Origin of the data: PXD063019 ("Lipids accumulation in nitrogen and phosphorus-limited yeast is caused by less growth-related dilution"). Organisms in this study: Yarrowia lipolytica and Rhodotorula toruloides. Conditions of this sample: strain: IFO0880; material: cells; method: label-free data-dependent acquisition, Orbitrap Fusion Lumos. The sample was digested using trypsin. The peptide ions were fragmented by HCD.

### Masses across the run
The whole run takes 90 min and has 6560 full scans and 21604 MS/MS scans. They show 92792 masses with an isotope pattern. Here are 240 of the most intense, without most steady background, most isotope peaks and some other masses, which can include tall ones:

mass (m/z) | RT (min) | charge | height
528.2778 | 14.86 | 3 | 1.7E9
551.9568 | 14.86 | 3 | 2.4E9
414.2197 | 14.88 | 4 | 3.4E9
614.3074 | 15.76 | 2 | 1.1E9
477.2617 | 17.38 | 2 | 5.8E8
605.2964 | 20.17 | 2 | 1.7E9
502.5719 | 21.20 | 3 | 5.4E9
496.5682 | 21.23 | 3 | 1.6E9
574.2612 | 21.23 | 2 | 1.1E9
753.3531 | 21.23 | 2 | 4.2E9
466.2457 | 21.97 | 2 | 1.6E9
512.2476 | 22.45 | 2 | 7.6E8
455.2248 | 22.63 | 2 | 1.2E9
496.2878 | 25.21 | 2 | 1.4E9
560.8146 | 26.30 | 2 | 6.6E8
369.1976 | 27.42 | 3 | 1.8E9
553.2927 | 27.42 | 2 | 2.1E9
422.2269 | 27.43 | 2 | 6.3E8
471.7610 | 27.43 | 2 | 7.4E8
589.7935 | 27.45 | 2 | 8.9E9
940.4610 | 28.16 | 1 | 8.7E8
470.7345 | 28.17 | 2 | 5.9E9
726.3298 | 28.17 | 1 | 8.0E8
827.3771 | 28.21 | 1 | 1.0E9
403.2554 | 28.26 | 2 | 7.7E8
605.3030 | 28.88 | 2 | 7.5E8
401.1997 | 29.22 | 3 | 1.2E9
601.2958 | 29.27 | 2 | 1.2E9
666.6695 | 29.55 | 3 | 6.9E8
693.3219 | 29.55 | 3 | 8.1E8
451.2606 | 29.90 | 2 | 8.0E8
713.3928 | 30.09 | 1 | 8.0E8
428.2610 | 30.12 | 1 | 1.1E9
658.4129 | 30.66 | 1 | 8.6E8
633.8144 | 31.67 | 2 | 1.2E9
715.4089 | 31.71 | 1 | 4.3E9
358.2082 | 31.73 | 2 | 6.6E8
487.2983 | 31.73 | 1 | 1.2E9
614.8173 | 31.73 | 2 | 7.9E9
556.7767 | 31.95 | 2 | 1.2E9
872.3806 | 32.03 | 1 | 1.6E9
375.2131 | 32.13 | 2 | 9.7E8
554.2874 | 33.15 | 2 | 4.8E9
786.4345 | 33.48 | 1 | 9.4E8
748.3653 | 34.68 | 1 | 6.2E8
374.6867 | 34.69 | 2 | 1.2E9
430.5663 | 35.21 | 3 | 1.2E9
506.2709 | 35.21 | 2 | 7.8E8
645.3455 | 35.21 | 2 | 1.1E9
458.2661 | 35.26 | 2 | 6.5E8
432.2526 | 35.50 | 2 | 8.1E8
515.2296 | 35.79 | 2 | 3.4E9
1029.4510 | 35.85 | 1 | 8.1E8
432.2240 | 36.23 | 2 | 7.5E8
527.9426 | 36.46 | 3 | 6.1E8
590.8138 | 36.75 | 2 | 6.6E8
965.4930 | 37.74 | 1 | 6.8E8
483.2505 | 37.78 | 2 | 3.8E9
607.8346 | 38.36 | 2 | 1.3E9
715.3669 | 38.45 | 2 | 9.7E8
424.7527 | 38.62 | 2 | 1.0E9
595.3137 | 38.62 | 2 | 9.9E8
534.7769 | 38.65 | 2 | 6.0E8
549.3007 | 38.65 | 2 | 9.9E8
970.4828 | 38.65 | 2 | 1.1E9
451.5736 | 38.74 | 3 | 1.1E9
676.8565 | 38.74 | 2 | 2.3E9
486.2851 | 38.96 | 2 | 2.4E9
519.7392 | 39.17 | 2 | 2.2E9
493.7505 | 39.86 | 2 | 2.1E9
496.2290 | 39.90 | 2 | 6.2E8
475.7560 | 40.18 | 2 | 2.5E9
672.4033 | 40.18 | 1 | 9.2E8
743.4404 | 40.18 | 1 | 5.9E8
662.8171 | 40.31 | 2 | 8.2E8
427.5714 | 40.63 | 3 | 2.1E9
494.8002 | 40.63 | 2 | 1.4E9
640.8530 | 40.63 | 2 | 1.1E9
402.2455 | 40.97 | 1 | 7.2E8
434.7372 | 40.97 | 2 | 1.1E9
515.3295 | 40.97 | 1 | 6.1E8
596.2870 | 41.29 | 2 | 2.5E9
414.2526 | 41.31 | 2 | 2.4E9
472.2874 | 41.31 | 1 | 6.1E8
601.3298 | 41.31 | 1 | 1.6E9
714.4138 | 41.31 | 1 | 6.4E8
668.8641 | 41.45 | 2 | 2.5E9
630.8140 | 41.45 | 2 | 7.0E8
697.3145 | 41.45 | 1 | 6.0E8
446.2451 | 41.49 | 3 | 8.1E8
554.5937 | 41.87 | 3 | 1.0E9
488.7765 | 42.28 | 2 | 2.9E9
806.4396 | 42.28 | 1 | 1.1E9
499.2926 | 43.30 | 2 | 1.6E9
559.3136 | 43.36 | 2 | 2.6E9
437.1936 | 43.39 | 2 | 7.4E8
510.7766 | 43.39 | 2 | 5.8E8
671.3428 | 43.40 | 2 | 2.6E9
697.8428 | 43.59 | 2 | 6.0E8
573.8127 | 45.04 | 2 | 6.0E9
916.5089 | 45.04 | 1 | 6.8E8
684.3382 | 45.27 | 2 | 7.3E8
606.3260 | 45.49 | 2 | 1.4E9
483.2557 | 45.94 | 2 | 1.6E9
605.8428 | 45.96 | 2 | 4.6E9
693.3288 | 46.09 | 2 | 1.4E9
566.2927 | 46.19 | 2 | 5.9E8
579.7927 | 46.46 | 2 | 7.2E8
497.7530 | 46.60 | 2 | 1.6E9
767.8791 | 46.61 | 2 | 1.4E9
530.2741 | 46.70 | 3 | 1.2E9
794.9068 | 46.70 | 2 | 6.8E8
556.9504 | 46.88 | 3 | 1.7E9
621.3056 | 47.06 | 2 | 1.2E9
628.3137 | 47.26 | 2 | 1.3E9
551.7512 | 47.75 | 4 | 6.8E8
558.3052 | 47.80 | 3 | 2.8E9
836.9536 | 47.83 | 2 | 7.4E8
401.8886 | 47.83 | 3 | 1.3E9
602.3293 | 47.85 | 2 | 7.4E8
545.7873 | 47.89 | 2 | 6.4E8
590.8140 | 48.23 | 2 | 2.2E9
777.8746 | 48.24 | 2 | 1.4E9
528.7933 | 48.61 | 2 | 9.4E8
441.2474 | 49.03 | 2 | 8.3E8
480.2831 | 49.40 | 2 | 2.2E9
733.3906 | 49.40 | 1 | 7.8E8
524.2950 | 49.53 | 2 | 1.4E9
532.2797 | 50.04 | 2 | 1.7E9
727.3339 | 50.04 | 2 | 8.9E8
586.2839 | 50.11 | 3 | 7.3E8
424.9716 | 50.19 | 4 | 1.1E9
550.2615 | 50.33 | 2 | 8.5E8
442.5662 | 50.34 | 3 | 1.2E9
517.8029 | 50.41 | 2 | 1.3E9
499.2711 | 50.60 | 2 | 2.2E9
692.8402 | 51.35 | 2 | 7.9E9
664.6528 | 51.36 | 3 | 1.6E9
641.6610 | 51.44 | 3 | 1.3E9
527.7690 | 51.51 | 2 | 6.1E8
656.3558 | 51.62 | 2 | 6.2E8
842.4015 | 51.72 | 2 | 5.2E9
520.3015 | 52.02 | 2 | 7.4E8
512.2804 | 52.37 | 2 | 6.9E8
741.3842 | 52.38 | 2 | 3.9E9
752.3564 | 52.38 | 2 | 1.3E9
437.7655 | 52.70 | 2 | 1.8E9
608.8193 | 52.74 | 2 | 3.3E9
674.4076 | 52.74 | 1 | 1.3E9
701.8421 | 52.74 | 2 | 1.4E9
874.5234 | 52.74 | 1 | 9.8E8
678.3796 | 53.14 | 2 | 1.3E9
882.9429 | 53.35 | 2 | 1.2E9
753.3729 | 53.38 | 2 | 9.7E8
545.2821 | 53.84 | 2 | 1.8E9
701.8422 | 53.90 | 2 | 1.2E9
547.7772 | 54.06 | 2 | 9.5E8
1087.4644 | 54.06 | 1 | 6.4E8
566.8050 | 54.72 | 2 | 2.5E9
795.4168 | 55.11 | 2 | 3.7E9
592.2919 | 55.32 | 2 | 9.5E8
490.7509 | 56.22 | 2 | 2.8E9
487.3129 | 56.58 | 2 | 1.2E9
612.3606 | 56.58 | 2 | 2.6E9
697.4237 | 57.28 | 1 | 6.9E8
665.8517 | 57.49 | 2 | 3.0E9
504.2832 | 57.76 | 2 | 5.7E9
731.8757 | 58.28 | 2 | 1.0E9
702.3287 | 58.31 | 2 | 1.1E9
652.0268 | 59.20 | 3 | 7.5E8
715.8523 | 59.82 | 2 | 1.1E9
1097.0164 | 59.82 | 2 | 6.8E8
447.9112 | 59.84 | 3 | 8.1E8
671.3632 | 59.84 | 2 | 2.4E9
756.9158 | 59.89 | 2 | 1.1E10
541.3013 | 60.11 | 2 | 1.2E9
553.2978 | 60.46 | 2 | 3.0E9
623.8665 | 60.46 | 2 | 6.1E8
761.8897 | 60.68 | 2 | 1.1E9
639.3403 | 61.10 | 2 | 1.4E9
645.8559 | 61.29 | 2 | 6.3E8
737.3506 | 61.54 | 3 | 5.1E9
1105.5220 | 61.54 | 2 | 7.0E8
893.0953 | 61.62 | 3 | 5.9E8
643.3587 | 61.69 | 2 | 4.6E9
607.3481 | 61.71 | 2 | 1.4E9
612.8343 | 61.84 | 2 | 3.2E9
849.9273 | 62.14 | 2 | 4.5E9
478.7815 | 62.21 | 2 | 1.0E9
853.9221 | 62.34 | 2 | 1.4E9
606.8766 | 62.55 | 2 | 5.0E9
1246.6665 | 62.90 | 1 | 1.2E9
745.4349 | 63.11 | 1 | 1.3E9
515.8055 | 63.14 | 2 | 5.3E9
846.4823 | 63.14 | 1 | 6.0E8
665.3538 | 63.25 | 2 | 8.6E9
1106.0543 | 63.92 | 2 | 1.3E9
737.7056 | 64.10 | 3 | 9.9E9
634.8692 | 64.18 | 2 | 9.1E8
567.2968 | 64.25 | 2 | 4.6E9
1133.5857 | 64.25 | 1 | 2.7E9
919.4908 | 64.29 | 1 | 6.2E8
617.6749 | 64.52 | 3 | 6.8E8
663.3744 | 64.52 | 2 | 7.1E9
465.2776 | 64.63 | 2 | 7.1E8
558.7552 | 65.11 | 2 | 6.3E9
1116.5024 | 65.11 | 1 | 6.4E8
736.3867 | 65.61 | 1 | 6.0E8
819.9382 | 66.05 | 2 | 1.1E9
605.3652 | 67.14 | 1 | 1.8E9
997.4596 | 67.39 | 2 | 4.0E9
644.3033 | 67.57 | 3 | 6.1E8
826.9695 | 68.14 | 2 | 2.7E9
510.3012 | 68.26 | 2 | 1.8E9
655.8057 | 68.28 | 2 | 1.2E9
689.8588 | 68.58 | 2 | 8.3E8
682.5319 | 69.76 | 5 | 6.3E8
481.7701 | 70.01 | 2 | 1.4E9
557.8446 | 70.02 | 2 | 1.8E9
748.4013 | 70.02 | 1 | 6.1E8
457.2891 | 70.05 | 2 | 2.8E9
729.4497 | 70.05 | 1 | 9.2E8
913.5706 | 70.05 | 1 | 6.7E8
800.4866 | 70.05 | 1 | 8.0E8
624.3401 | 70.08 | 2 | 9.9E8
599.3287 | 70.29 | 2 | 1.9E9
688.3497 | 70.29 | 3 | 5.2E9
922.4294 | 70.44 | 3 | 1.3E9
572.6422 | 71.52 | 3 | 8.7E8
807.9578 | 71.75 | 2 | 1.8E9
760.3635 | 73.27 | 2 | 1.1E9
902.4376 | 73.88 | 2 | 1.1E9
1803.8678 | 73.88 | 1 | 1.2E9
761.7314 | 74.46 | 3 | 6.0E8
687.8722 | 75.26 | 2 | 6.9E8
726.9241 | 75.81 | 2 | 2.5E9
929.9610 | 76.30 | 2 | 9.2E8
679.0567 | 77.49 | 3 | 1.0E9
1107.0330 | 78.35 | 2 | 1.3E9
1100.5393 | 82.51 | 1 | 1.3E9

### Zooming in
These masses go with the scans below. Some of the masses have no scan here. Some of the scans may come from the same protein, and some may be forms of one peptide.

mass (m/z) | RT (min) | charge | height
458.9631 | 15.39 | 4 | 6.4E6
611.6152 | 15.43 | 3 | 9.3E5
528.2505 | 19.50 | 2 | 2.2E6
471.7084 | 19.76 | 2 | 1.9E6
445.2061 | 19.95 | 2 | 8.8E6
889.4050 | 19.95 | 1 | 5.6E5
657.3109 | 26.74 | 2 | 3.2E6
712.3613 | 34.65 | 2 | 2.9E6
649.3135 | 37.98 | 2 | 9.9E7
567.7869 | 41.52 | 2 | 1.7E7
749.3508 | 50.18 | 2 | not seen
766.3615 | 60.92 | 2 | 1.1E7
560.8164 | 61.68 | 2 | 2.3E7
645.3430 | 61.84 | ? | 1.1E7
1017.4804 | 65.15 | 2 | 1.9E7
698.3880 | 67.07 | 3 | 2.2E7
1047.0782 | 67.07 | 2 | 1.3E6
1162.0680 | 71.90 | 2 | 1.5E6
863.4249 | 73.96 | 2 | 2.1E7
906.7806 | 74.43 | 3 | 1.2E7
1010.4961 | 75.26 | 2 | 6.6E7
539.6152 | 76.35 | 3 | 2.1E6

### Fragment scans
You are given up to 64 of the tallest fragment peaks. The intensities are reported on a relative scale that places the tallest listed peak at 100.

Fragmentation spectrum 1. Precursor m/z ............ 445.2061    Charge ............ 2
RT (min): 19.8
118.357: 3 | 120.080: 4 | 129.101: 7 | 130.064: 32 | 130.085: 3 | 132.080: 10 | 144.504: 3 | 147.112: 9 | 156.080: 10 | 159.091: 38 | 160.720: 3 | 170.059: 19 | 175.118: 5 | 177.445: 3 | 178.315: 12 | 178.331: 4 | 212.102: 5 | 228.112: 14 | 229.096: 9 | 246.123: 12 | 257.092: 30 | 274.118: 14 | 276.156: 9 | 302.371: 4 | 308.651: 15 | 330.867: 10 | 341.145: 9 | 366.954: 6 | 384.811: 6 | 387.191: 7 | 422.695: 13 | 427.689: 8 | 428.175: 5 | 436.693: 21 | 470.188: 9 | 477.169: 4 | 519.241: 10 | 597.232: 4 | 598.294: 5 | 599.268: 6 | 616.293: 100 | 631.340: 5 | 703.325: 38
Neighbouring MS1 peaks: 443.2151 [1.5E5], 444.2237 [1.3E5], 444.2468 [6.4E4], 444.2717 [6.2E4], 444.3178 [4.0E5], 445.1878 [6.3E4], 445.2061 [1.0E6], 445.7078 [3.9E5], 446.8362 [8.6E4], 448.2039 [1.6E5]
Assignments: y1 147.112, y2 276.156, y4 519.241, y5 616.293, y5 2+ 308.651, y6 703.325, b2 274.118, y1-H2O 129.101, y1-NH3 130.085, y3-H2O 387.191, y5-NH3 599.268, b5-NH3 597.232, a2 246.123, prec-NH3 2+ 436.693, PN internal 212.102, PNE internal 341.145, SPNE internal 428.175, PNEE internal 470.188, imm W 159.091
Possible peptides:
1. WSPNEEK (prob. 0.90)

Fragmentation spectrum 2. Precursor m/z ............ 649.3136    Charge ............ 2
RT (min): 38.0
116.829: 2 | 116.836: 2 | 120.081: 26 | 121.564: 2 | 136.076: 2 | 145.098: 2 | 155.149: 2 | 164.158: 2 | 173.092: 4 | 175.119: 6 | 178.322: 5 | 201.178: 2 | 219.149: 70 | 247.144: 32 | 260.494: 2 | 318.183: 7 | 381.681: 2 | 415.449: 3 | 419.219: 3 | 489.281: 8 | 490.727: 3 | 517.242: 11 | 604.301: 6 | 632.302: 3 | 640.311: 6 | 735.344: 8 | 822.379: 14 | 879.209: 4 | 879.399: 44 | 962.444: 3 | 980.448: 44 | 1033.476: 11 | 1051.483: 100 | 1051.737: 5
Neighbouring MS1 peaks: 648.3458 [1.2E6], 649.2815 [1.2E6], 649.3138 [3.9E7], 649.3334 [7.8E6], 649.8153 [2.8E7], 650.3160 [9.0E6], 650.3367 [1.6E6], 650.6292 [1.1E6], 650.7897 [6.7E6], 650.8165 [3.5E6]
Assignments: y1 175.119, y4 489.281, y5 604.301, y6 735.344, y7 822.379, y8 879.399, y9 980.448, y9 2+ 490.727, y10 1051.483, b2 247.144, b3 318.183, y9-H2O 962.444, y10-H2O 1033.476, y10-H2O 2+ 517.242, a2 219.149, prec-H2O 2+ 640.311, AT-CO internal 145.098, AT internal 173.092, imm F 120.081
Possible peptides:
1. FVATGSMDNTVR (prob. 0.99)

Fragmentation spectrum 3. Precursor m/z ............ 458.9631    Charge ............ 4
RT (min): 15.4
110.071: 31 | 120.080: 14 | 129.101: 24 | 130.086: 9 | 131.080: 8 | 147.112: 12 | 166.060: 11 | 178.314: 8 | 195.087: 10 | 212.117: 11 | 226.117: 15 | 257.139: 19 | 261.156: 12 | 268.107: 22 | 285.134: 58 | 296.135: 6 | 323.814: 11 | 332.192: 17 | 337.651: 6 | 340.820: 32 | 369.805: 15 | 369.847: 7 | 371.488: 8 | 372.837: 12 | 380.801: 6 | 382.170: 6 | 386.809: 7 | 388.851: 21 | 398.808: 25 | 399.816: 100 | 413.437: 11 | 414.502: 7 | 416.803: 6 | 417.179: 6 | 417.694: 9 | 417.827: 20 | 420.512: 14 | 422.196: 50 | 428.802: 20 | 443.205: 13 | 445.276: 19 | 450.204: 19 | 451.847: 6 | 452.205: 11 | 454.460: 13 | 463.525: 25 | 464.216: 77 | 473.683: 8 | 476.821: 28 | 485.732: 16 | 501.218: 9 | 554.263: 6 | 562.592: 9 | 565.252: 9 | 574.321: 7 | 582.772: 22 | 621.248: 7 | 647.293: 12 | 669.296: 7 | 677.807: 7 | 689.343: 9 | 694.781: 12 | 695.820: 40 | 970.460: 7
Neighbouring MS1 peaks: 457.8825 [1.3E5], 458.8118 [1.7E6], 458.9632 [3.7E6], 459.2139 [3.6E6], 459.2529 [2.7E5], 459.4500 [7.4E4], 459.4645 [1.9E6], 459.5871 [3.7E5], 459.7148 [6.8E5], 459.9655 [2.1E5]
Assignments: y1 147.112, y2 261.156, y2 2+ 131.080, y3 332.192, y4 445.276, y5 574.321, y6 689.343, y9 970.460, y9 2+ 485.732, y10 2+ 554.263, y10 3+ 369.847, y11 2+ 582.772, y11 3+ 388.851, y12 2+ 647.293, y13 2+ 695.820, y13 3+ 464.216, y16 3+ 562.592, y16 4+ 422.196, b2 285.134, b4 443.205, b6 669.296, b11 3+ 382.170, b12 3+ 420.512, b13 2+ 694.781, b13 3+ 463.525, b14 3+ 501.218, y1-H2O 129.101, y1-NH3 130.086, b12-H2O 2+ 621.248, a2 257.139, prec-H2O 4+ 454.460, HG internal 195.087, HGT internal 296.135, imm H 110.071, imm F 120.080
Possible peptides:
1. FHGTPEGHGSHDELANK (prob. 0.99)

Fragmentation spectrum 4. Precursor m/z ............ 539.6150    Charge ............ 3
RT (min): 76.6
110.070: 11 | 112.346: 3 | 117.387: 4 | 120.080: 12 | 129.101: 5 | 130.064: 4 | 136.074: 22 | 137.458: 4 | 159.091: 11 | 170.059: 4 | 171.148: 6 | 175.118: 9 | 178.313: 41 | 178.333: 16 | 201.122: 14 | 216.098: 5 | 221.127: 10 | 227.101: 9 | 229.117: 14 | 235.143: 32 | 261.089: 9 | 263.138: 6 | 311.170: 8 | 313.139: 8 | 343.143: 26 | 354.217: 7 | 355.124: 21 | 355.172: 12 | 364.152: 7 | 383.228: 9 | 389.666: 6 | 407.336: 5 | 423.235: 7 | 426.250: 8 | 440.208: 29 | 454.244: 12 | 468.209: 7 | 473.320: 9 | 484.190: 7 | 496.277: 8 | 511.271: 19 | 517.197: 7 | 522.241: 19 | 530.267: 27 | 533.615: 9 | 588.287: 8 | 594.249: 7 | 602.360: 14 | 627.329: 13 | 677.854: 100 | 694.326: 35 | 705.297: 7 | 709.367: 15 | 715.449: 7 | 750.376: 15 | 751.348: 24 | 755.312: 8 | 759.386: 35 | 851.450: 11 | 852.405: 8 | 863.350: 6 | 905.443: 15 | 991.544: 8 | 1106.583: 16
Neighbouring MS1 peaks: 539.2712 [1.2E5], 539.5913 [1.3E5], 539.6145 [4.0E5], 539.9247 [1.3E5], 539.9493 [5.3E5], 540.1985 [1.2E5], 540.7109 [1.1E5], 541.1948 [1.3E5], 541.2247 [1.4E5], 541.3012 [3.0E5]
Assignments: y4 473.320, y5 602.360, y6 715.449, y8 991.544, y8 2+ 496.277, y9 1106.583, y10 2+ 627.329, y11 2+ 677.854, y12 2+ 759.386, b2 263.138, b6 755.312, y1-H2O 129.101, y12-H2O 2+ 750.376, a2 235.143, prec-H2O 3+ 533.615, TFD internal 364.152, imm F 120.080, imm Y 136.074
Possible peptides:
1. VYTFDEFIELGRK (prob. 0.99)

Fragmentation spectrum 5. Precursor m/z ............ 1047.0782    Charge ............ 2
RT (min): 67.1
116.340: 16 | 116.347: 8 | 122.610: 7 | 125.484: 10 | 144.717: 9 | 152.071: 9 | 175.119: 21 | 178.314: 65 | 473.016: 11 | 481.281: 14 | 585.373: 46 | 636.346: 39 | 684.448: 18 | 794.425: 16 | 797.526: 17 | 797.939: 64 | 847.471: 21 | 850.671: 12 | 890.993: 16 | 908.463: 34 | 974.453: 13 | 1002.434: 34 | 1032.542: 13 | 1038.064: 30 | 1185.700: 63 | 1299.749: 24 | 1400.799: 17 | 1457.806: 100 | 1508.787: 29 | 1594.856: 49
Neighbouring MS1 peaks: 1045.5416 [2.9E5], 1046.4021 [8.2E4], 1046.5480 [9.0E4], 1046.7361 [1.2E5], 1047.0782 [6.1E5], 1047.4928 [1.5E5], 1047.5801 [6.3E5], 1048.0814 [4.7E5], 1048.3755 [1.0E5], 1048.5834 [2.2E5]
Assignments: y1 175.119, y5 585.373, y6 684.448, y7 797.526, y10 1185.700, y11 1299.749, y12 1400.799, y13 1457.806, y14 1594.856, y14 2+ 797.939, y15 2+ 847.471, y16 2+ 890.993, b7 636.346, b9 794.425, b10 908.463, b15 1508.787, b6-H2O 481.281, prec-H2O 2+ 1038.064
Possible peptides:
1. AGALSVHGTNPQYLVPTVIR (prob. 0.99)

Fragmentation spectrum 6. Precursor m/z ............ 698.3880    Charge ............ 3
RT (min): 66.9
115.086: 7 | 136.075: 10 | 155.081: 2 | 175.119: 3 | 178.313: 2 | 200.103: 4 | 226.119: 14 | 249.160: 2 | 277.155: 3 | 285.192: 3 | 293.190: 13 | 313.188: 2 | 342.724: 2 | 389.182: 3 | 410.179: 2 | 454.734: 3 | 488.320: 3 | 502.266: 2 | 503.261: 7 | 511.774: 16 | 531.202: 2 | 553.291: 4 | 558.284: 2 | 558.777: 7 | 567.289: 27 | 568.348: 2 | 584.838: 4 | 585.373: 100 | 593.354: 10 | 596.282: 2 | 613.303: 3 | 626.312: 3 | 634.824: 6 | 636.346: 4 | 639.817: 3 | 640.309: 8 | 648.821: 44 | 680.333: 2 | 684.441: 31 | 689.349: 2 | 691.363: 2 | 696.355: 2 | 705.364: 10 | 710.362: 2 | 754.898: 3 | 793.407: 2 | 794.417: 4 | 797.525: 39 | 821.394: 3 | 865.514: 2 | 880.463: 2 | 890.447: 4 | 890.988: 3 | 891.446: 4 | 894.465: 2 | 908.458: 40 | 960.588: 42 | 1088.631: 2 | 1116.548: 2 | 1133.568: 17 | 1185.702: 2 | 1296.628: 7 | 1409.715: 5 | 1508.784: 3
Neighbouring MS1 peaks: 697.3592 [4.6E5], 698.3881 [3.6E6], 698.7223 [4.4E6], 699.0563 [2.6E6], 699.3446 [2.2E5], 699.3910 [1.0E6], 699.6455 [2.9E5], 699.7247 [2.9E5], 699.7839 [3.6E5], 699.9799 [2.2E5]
The same neutral mass as scan 5, at another charge and at about the same time. The peaks in common include scan 5's b10, b15, y1, y5, y6, y7, y10 and y16 2+.
Assignments: y1 175.119, y4 488.320, y5 585.373, y5 2+ 293.190, y6 684.441, y6 2+ 342.724, y7 797.525, y8 960.588, y10 1185.702, y10 2+ 593.354, y16 2+ 890.988, b3 200.103, b4 313.188, b7 636.346, b9 794.417, b10 908.458, b10 2+ 454.734, b11 2+ 503.261, b12 1133.568, b12 2+ 567.289, b13 1296.628, b13 2+ 648.821, b14 1409.715, b14 2+ 705.364, b15 1508.784, b15 2+ 754.898, y5-NH3 568.348, y10-NH3 2+ 584.838, b10-H2O 890.447, b12-NH3 1116.548, b12-H2O 2+ 558.284, b12-NH3 2+ 558.777, b13-H2O 2+ 639.817, b13-NH3 2+ 640.309, b14-H2O 2+ 696.355, a4 285.192, a10 880.463, PQ internal 226.119, YL-CO internal 249.160, YL internal 277.155, PQY internal 389.182, HGTN internal 410.179, PQYL internal 502.266, imm Y 136.075, b10-H2O isotope 891.446
Possible peptides:
1. AGALSVHGTNPQYLVPTVIR (prob. 0.99)

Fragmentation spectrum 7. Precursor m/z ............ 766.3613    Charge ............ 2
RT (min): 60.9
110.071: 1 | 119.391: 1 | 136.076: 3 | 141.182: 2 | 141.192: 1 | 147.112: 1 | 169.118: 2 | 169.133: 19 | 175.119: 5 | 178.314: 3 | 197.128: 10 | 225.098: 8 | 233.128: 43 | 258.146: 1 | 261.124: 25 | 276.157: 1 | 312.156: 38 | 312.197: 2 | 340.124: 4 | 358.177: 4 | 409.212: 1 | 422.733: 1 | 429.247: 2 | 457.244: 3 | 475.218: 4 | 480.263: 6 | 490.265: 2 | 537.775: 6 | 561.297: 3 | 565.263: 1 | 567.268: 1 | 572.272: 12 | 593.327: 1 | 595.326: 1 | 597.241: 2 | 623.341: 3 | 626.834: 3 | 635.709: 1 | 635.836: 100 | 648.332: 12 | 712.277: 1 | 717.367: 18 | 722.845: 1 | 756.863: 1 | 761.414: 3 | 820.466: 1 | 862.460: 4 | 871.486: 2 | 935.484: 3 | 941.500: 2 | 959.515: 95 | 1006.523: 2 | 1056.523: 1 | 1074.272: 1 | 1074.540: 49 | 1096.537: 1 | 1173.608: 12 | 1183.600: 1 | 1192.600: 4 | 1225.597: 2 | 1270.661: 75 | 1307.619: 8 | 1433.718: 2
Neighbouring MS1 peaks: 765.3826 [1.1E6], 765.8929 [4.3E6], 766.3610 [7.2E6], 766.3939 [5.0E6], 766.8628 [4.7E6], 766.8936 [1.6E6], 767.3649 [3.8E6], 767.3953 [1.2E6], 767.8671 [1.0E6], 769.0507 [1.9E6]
Assignments: y1 147.112, y2 276.157, y5 593.327, y7 820.466, y8 935.484, y9 1006.523, y10 1192.600, y11 1307.619, y12 2+ 722.845, b2 225.098, b3 340.124, b5 597.241, b6 712.277, y2-H2O 258.146, imm H 110.071
Possible peptides:
1. SHDWADINFAVEK (prob. 0.90)

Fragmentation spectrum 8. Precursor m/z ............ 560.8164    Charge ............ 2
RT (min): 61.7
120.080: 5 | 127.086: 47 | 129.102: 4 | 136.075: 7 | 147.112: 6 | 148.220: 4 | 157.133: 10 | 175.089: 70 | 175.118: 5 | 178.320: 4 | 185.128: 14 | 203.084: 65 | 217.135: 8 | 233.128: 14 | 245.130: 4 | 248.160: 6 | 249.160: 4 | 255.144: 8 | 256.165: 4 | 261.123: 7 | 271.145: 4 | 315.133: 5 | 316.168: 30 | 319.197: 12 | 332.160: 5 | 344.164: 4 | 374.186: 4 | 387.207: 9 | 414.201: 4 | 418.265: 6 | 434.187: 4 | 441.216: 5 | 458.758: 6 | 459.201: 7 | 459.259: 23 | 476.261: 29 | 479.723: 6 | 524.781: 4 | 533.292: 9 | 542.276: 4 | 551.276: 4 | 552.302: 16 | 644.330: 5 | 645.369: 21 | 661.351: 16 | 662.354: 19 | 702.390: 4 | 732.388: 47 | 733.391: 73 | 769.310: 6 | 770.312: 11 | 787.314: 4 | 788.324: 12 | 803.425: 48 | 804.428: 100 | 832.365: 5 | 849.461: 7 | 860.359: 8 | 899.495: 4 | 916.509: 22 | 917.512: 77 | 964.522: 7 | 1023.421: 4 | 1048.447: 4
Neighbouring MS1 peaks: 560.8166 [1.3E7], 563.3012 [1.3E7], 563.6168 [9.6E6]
Assignments: y1 175.118, y4 476.261, y8 964.522, b5 645.369, b6 702.390, b7 849.461, y2-NH3 255.144, prec-NH3 2+ 552.302, imm F 120.080
Possible peptides:
1. RFLIDGFPR (prob. 0.90)

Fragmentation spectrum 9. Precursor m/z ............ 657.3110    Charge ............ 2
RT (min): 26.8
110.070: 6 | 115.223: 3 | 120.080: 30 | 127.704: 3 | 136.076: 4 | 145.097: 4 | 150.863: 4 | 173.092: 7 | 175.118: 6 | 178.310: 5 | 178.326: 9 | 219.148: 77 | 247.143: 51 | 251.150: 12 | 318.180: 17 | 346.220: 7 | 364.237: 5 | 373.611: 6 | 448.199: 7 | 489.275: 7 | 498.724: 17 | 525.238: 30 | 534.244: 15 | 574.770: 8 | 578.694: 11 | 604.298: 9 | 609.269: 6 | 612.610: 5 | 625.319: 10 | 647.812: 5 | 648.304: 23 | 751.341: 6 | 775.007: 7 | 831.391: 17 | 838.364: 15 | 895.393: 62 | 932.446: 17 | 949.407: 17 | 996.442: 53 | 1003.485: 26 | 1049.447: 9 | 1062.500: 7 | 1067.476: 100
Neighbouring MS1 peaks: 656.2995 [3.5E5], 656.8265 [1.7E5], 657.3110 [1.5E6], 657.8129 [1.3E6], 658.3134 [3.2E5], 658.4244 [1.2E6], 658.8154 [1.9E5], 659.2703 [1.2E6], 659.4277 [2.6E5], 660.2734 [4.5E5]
Relative to scan 2, this peptide measures about 15.99 Da heavier. Recurring here: that scan's b2, b3, y1, y4 and y5. Shifted by that mass, divided by the ion's charge: scan 2's y6 to 751.341, y7 to 838.364, y8 to 895.393, y9 to 996.442, y9 2+ to 498.724.
Assignments: y1 175.118, y4 489.275, y5 604.298, y6 751.341, y7 838.364, y8 895.393, y8 2+ 448.199, y9 996.442, y9 2+ 498.724, y10 1067.476, y10 2+ 534.244, b2 247.143, b3 318.180, y8-CH4SO 831.391, y9-CH4SO 932.446, y10-H2O 2+ 525.238, y11-H2O 2+ 574.770, a2 219.148, prec-H2O 2+ 648.304, AT-CO internal 145.097, AT internal 173.092, imm F 120.080
Possible peptides:
1. FVATGSM(ox)DNTVR (prob. 0.99)

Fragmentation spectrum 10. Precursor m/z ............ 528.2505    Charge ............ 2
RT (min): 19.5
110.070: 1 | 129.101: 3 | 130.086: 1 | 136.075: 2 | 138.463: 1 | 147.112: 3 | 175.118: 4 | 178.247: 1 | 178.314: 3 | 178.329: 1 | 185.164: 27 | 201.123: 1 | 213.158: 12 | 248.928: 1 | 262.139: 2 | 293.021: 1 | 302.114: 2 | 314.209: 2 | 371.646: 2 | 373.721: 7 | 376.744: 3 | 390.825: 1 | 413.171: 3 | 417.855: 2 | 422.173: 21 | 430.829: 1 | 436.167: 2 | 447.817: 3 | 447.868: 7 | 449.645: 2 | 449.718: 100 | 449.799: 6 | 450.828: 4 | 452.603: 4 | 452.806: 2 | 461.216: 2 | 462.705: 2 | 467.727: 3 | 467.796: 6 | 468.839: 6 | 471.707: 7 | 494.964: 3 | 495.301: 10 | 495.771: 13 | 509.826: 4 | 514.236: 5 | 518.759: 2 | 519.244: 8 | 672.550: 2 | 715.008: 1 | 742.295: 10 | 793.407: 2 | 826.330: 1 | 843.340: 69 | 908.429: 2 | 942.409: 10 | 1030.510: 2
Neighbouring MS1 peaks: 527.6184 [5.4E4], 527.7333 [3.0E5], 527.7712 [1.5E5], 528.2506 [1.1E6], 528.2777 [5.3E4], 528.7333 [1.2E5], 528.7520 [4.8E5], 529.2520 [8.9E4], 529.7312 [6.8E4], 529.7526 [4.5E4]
Assignments: y1 175.118, y4 514.236, y5 742.295, y5 2+ 371.646, y6 843.340, y6 2+ 422.173, y7 942.409, y7 2+ 471.707, b2 213.158, b3 314.209, y6-H2O 2+ 413.171, y7-H2O 2+ 462.705, a2 185.164, prec-H2O 2+ 519.244, VT internal 201.123, imm H 110.070
Possible peptides:
1. IVTC(nem)SHDR (prob. 0.80)
2. other (prob. 0.20)

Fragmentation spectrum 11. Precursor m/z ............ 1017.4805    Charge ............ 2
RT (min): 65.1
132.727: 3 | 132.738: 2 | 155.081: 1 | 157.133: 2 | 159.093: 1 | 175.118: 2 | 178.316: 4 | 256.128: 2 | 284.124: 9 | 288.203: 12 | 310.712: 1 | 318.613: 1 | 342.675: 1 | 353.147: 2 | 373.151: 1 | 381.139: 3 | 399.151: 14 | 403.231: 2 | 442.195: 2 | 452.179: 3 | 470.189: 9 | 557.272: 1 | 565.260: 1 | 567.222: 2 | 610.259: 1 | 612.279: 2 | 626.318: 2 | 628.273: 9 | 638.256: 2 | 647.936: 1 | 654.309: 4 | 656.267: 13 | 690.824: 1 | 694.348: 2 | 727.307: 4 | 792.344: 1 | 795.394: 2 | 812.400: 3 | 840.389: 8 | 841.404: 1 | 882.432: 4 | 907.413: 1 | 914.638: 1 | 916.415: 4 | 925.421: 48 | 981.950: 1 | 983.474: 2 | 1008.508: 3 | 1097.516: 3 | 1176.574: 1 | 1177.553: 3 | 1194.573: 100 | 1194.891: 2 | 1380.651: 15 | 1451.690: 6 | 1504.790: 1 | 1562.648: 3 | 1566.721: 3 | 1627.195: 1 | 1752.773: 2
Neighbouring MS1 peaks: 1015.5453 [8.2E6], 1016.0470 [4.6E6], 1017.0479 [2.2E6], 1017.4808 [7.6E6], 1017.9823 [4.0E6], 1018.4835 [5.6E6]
Assignments: y1 175.118, y2 288.203, y3 403.231, y5 694.348, y6 795.394, y7 882.432, y8 983.474, y9 1097.516, y10 1194.573, y11 1380.651, y11 2+ 690.824, y12 1451.690, y13 1566.721, y15 1752.773, y16 2+ 925.421, y17 2+ 981.950, b7 654.309, b8 840.389, y10-H2O 1176.574, y10-NH3 1177.553, y16-H2O 2+ 916.415, b6-H2O 565.260, a2 157.133, PG internal 155.081, PGE internal 284.124, DAW internal 373.151, PGED internal 399.151, PGEDA internal 470.189, PGEDAW internal 656.267, imm W 159.093
Possible peptides:
1. ALPGEDAWPNTSTYQDLR (prob. 0.99)

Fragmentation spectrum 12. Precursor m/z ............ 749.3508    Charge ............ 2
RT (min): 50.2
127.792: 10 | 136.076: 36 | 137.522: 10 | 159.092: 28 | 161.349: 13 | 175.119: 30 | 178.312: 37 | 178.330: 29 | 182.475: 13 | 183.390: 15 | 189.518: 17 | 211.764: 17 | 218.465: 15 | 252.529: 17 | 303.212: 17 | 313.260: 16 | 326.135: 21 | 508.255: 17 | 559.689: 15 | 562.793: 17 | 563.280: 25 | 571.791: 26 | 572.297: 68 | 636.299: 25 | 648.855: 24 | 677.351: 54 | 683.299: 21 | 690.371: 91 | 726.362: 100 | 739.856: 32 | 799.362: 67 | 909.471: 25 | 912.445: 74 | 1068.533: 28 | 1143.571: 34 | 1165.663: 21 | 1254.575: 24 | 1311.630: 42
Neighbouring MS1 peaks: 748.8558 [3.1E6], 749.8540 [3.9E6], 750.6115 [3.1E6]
Assignments: y1 175.119, y6 636.299, y7 799.362, y8 912.445, y10 1068.533, y13 1311.630, imm Y 136.076, imm W 159.092
Possible peptides:
1. WGGEGVIYTASSDR (prob. 0.99)

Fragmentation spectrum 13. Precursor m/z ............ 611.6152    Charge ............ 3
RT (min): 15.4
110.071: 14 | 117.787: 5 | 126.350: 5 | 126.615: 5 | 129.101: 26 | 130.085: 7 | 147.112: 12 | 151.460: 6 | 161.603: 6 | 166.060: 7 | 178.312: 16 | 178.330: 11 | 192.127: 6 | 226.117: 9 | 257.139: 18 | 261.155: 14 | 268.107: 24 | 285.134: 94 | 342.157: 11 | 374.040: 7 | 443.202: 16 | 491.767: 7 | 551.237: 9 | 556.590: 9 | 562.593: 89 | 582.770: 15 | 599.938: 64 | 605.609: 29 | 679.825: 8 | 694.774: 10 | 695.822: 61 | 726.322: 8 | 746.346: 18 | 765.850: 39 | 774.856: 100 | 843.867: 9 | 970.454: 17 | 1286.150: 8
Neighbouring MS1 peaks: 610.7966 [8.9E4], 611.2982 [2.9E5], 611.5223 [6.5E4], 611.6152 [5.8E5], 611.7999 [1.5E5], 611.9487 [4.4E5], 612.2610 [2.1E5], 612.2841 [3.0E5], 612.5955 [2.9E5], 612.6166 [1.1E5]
The same neutral mass as scan 3, in a different charge state and at about the same time. Recurring here: scan 3's b4, b13 2+, y1, y2, y9, y11 2+, y13 2+ and y16 3+.
Assignments: y1 147.112, y2 261.155, y9 970.454, y11 2+ 582.770, y13 2+ 695.822, y14 2+ 746.346, y15 2+ 774.856, y16 3+ 562.593, b2 285.134, b3 342.157, b4 443.202, b7 726.322, b13 2+ 694.774, b16 2+ 843.867, y1-H2O 129.101, y1-NH3 130.085, y15-H2O 2+ 765.850, a2 257.139, prec-H2O 3+ 605.609, imm H 110.071
Possible peptides:
1. FHGTPEGHGSHDELANK (prob. 0.99)

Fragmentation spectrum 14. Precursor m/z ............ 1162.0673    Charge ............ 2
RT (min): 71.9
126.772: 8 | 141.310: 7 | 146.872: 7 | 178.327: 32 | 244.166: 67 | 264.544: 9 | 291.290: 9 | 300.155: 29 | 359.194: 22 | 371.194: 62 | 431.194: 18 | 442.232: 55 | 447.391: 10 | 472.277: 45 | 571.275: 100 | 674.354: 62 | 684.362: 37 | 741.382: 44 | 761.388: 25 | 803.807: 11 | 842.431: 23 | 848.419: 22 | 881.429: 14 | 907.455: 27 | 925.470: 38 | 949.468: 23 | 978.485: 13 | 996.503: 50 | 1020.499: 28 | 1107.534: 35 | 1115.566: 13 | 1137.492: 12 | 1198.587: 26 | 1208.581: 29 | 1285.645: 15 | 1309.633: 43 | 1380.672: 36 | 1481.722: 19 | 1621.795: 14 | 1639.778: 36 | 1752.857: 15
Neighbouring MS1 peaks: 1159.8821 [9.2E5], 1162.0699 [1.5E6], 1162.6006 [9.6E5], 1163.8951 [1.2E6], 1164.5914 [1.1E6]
Assignments: y2 244.166, y3 359.194, y6 674.354, y7 761.388, y8 848.419, y9 949.468, y10 1020.499, y11 1107.534, y12 1208.581, y13 1309.633, y14 1380.672, y15 1481.722, y17 1639.778, y18 1752.857, b3 300.155, b4 371.194, b5 442.232, b6 571.275, b7 684.362, b8 741.382, b9 842.431, b12 1115.566, y17-H2O 1621.795, b10-H2O 925.470, b11-H2O 996.503, b13-H2O 1198.587, b14-H2O 1285.645, PAFD internal 431.194
Possible peptides:
1. (ac)-SVAAAELGTTATTSATSSPAFDPK (prob. 0.99)

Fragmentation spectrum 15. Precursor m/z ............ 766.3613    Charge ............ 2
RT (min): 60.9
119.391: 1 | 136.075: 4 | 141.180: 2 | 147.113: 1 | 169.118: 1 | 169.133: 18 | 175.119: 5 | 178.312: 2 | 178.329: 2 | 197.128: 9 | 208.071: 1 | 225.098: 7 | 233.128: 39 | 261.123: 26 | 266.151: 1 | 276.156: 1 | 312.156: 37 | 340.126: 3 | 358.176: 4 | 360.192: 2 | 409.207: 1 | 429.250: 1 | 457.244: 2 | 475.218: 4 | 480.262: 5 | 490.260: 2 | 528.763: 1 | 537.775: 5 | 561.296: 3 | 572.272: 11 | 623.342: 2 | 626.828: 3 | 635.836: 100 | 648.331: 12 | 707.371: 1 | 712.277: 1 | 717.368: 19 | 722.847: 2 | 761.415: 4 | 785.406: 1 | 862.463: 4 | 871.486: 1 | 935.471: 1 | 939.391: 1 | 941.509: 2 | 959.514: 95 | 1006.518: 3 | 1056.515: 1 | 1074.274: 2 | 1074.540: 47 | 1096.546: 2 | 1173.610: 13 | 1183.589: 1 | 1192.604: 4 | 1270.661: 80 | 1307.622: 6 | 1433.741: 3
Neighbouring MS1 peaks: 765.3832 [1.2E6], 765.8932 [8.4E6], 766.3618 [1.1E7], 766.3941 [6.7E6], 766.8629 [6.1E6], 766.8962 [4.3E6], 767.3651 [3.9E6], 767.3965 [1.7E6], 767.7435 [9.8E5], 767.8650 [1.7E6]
Same precursor as scan 7 and at about the same time. Recurring here: that scan's b6, y1, y2, y8, y9, y10, y11 and y12 2+.
Assignments: y1 147.113, y2 276.156, y6 707.371, y8 935.471, y9 1006.518, y10 1192.604, y11 1307.622, y12 2+ 722.847, b2 225.098, b3 340.126, b6 712.277, b8 939.391
Possible peptides:
1. SHDWADINFAVEK (prob. 0.90)

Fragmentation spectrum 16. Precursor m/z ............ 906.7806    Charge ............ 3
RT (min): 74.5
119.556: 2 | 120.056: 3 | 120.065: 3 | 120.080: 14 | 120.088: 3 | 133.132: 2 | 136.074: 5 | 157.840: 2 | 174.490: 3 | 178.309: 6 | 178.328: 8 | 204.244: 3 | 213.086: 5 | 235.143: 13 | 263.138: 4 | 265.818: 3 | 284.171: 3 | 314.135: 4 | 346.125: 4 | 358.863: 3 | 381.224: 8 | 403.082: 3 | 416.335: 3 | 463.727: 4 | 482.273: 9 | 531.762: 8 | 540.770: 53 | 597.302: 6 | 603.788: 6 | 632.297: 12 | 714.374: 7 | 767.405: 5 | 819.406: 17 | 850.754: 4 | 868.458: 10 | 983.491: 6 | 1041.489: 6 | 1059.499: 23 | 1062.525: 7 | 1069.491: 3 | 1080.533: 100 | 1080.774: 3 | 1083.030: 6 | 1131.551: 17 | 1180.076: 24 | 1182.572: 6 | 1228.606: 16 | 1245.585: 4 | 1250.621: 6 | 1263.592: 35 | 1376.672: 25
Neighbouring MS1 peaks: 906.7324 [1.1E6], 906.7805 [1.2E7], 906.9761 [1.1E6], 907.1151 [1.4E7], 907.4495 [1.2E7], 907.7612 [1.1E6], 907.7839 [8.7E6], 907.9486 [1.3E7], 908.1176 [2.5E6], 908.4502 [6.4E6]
Assignments: y2 284.171, y3 381.224, y4 482.273, y5 597.302, y7 767.405, y8 868.458, y9 983.491, y10 1080.533, y10 2+ 540.770, y12 1250.621, y20 2+ 1083.030, y21 2+ 1131.551, y22 2+ 1180.076, y23 2+ 1228.606, y23 3+ 819.406, b2 263.138, y10-H2O 1062.525, y10-H2O 2+ 531.762, a2 235.143, PD internal 213.086, PDT internal 314.135, TED internal 346.125, imm F 120.080, imm Y 136.074
Possible peptides:
1. YVPPPPPVETEDFGLPDTGLDTPHK (prob. 0.99)

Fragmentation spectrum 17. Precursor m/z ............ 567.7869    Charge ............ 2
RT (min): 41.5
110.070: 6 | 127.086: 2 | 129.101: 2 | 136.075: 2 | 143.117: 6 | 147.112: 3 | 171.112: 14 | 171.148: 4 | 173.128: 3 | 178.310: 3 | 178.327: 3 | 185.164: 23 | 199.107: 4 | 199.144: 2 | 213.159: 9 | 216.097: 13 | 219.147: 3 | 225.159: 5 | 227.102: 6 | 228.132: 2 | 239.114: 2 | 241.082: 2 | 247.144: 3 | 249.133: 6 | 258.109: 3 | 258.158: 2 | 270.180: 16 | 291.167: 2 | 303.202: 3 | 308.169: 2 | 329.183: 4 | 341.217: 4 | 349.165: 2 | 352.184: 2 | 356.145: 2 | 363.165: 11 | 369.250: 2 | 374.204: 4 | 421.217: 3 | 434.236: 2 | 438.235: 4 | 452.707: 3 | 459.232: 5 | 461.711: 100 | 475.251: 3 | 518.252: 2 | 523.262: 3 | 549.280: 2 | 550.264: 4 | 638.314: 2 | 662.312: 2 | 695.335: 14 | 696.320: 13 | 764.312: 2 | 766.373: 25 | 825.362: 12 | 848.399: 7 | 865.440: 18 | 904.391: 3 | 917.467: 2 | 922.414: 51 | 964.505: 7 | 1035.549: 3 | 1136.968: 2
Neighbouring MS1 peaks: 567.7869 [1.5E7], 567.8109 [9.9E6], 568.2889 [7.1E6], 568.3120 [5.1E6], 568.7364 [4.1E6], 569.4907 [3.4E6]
Assignments: y1 147.112, y3 291.167, y4 438.235, y6 696.320, y7 825.362, y8 922.414, y8 2+ 461.711, y9 2+ 518.252, b2 213.159, y1-H2O 129.101, y8-H2O 2+ 452.707, a2 185.164, PE-CO internal 199.107, PE internal 227.102, PEE internal 356.145
Possible peptides:
1. VLPEEEFGSK (prob. 0.98)

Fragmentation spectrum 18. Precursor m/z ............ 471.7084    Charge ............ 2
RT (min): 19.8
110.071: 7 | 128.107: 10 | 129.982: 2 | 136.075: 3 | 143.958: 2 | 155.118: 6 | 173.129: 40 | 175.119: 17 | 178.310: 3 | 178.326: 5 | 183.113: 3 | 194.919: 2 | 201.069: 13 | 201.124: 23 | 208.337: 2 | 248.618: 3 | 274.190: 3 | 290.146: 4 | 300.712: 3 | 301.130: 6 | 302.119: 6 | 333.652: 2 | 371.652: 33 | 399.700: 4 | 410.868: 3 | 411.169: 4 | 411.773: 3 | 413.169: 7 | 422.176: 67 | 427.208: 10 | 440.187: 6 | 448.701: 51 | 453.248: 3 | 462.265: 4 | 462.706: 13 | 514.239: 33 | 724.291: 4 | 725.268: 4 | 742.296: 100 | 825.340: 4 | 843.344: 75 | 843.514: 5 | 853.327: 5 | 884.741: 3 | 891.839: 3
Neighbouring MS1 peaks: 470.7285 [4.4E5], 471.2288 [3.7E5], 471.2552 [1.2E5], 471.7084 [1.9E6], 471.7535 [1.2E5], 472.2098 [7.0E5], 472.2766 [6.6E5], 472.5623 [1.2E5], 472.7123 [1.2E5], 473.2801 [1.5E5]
Assignments: y1 175.119, y2 290.146, y3 427.208, y4 514.239, y5 742.296, y5 2+ 371.652, y6 843.344, y6 2+ 422.176, b2 201.124, y4-H2O 2+ 248.618, y5-H2O 724.291, y5-NH3 725.268, y6-H2O 825.340, y6-H2O 2+ 413.169, b2-H2O 183.113, b3-H2O 411.169, a2 173.129, prec-H2O 2+ 462.706, imm H 110.071
Possible peptides:
1. VTC(nem)SHDR (prob. 0.99)

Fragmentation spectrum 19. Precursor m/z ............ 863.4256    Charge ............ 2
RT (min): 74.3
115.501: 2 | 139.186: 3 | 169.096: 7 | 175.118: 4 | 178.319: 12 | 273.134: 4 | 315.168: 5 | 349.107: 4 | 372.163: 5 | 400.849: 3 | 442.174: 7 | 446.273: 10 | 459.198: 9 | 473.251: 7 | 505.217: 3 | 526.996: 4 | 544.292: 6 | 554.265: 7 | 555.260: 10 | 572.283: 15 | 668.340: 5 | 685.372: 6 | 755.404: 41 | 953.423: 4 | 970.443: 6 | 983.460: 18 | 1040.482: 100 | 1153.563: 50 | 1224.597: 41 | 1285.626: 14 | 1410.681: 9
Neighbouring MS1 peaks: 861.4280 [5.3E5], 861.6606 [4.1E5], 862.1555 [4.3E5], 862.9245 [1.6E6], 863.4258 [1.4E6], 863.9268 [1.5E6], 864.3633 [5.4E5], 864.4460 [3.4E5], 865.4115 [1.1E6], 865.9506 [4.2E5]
Assignments: y1 175.118, y4 446.273, y7 755.404, y8 983.460, y9 1040.482, y10 1153.563, y11 1224.597, y12 1410.681, b3 315.168, b5 572.283, b6 685.372, b8 970.443, b5-H2O 554.265, b5-NH3 555.260, b6-NH3 668.340, b8-NH3 953.423, NWA internal 372.163, SNWA internal 459.198
Possible peptides:
1. LSNWAIGC(nem)PPDSALR picked at isotope +1 (prob. 0.99)

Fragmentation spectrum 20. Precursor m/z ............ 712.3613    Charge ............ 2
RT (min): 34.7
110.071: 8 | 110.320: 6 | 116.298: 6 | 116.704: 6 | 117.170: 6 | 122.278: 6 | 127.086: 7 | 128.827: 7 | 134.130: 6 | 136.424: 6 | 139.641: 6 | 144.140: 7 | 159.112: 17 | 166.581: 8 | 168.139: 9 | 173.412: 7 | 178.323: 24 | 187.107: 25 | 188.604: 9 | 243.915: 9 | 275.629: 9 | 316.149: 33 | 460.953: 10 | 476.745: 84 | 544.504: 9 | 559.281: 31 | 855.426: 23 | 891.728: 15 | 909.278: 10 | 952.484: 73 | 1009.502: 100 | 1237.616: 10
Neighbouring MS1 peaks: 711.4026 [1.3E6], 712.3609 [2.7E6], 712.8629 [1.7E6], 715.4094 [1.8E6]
Assignments: y5 559.281, y8 855.426, y9 952.484, y9 2+ 476.745, y10 1009.502, y12 1237.616, b2 187.107, b3 316.149, a2 159.112
Possible peptides:
1. SVEVGPPAQPGETR (prob. 0.90)

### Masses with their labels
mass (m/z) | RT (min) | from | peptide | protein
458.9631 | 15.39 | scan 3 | FHGTPEGHGSHDELANK | BY PROTMAP: gi|472586200|gb|EMS23728.1| glycosyltransferase family 90 protein [Rhodosporidium toruloides NP11] gi|647397714|emb|CDR40950.1| RHTO0S05e09538g1_1 [Rhodosporidium toruloides] (A0A0K3CKP4)
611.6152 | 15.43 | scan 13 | FHGTPEGHGSHDELANK | BY PROTMAP: gi|472586200|gb|EMS23728.1| glycosyltransferase family 90 protein [Rhodosporidium toruloides NP11] gi|647397714|emb|CDR40950.1| RHTO0S05e09538g1_1 [Rhodosporidium toruloides] (A0A0K3CKP4)
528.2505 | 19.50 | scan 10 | IVTC(nem)SHDR (uncertain) | Arp2/3 complex 41 kDa subunit (A0A0K3CGT4), if the peptide is right
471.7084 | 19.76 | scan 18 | VTC(nem)SHDR | Arp2/3 complex 41 kDa subunit (A0A0K3CGT4)
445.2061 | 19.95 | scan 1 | WSPNEEK | Arp2/3 complex 41 kDa subunit (A0A0K3CGT4)
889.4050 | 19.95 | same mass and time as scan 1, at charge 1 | WSPNEEK | Arp2/3 complex 41 kDa subunit (A0A0K3CGT4)
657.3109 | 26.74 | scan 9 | FVATGSM(ox)DNTVR | FGENESH: predicted gene_12.155 protein (A0A0K3CKD9)
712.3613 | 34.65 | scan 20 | SVEVGPPAQPGETR | BY PROTMAP: gi|647395945|emb|CDR37871.1| RHTO0S03e00496g1_1 [Rhodosporidium toruloides] (A0A0K3CIN2)
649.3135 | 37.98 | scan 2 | FVATGSMDNTVR | FGENESH: predicted gene_12.155 protein (A0A0K3CKD9)
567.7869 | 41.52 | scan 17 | VLPEEEFGSK | GmrSD restriction endonucleases N-terminal domain-containing protein (A0A2S9ZZV0)
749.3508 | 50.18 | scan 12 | WGGEGVIYTASSDR | FGENESH: predicted gene_12.155 protein (A0A0K3CKD9)
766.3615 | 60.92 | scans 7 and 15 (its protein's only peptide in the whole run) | SHDWADINFAVEK | MYND-type domain-containing protein (A0A2T0A6J8) (rests on one peptide)
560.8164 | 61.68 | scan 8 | RFLIDGFPR | Uridylate kinase (A0A0K3CB05)
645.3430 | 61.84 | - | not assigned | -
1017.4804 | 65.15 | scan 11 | ALPGEDAWPNTSTYQDLR | GmrSD restriction endonucleases N-terminal domain-containing protein (A0A2S9ZZV0)
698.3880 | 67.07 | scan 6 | AGALSVHGTNPQYLVPTVIR | Pre-mRNA-splicing factor 38 (A0A0K3C596)
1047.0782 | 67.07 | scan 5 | AGALSVHGTNPQYLVPTVIR | Pre-mRNA-splicing factor 38 (A0A0K3C596)
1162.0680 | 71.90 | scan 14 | (ac)-SVAAAELGTTATTSATSSPAFDPK | Uridylate kinase (A0A0K3CB05)
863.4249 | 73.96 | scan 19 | LSNWAIGC(nem)PPDSALR picked at isotope +1 | BY PROTMAP: gi|472586200|gb|EMS23728.1| glycosyltransferase family 90 protein [Rhodosporidium toruloides NP11] gi|647397714|emb|CDR40950.1| RHTO0S05e09538g1_1 [Rhodosporidium toruloides] (A0A0K3CKP4)
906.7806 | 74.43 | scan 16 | YVPPPPPVETEDFGLPDTGLDTPHK | BY PROTMAP: gi|472586200|gb|EMS23728.1| glycosyltransferase family 90 protein [Rhodosporidium toruloides NP11] gi|647397714|emb|CDR40950.1| RHTO0S05e09538g1_1 [Rhodosporidium toruloides] (A0A0K3CKP4)
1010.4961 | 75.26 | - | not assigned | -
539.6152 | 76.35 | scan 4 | VYTFDEFIELGRK | BY PROTMAP: gi|647395945|emb|CDR37871.1| RHTO0S03e00496g1_1 [Rhodosporidium toruloides] (A0A0K3CIN2)

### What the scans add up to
- Scans 1 and 18: 2 peptides of Arp2/3 complex 41 kDa subunit (FGENESH: predicted gene_9.116, A0A0K3CGT4). These scans cover residues 69-75 and 111-117 of its 1022 residues. Scan 10 may belong here too.
- Scans 2, 9 and 12: 2 peptides of FGENESH: predicted gene_12.155 protein (FGENESH: predicted gene_12.155, A0A0K3CKD9). These scans cover residues 180-191 and 264-277 of its 494 residues.
- Scans 3, 13, 16 and 19: 3 peptides of BY PROTMAP: gi|472586200|gb|EMS23728.1| glycosyltransferase family 90 protein [Rhodosporidium toruloides NP11] gi|647397714|emb|CDR40950.1| RHTO0S05e09538g1_1 [Rhodosporidium toruloides] (FGENESH: predicted gene_12.255, A0A0K3CKP4). These scans cover residues 124-148, 346-360 and 642-658 of its 707 residues.
- Scans 4 and 20: 2 peptides of BY PROTMAP: gi|647395945|emb|CDR37871.1| RHTO0S03e00496g1_1 [Rhodosporidium toruloides] (FGENESH: predicted gene_8.51, A0A0K3CIN2). These scans cover residues 8-21 and 227-239 of its 681 residues.
- Scans 8 and 14: 2 peptides of Uridylate kinase (FGENESH: predicted gene_3.385, A0A0K3CB05). These scans cover residues 2-25 and 127-135 of its 234 residues.
- Scans 11 and 17: 2 peptides of GmrSD restriction endonucleases N-terminal domain-containing protein (AAT19DRAFT_10111, A0A2S9ZZV0). These scans cover residues 124-133 and 425-442 of its 1155 residues.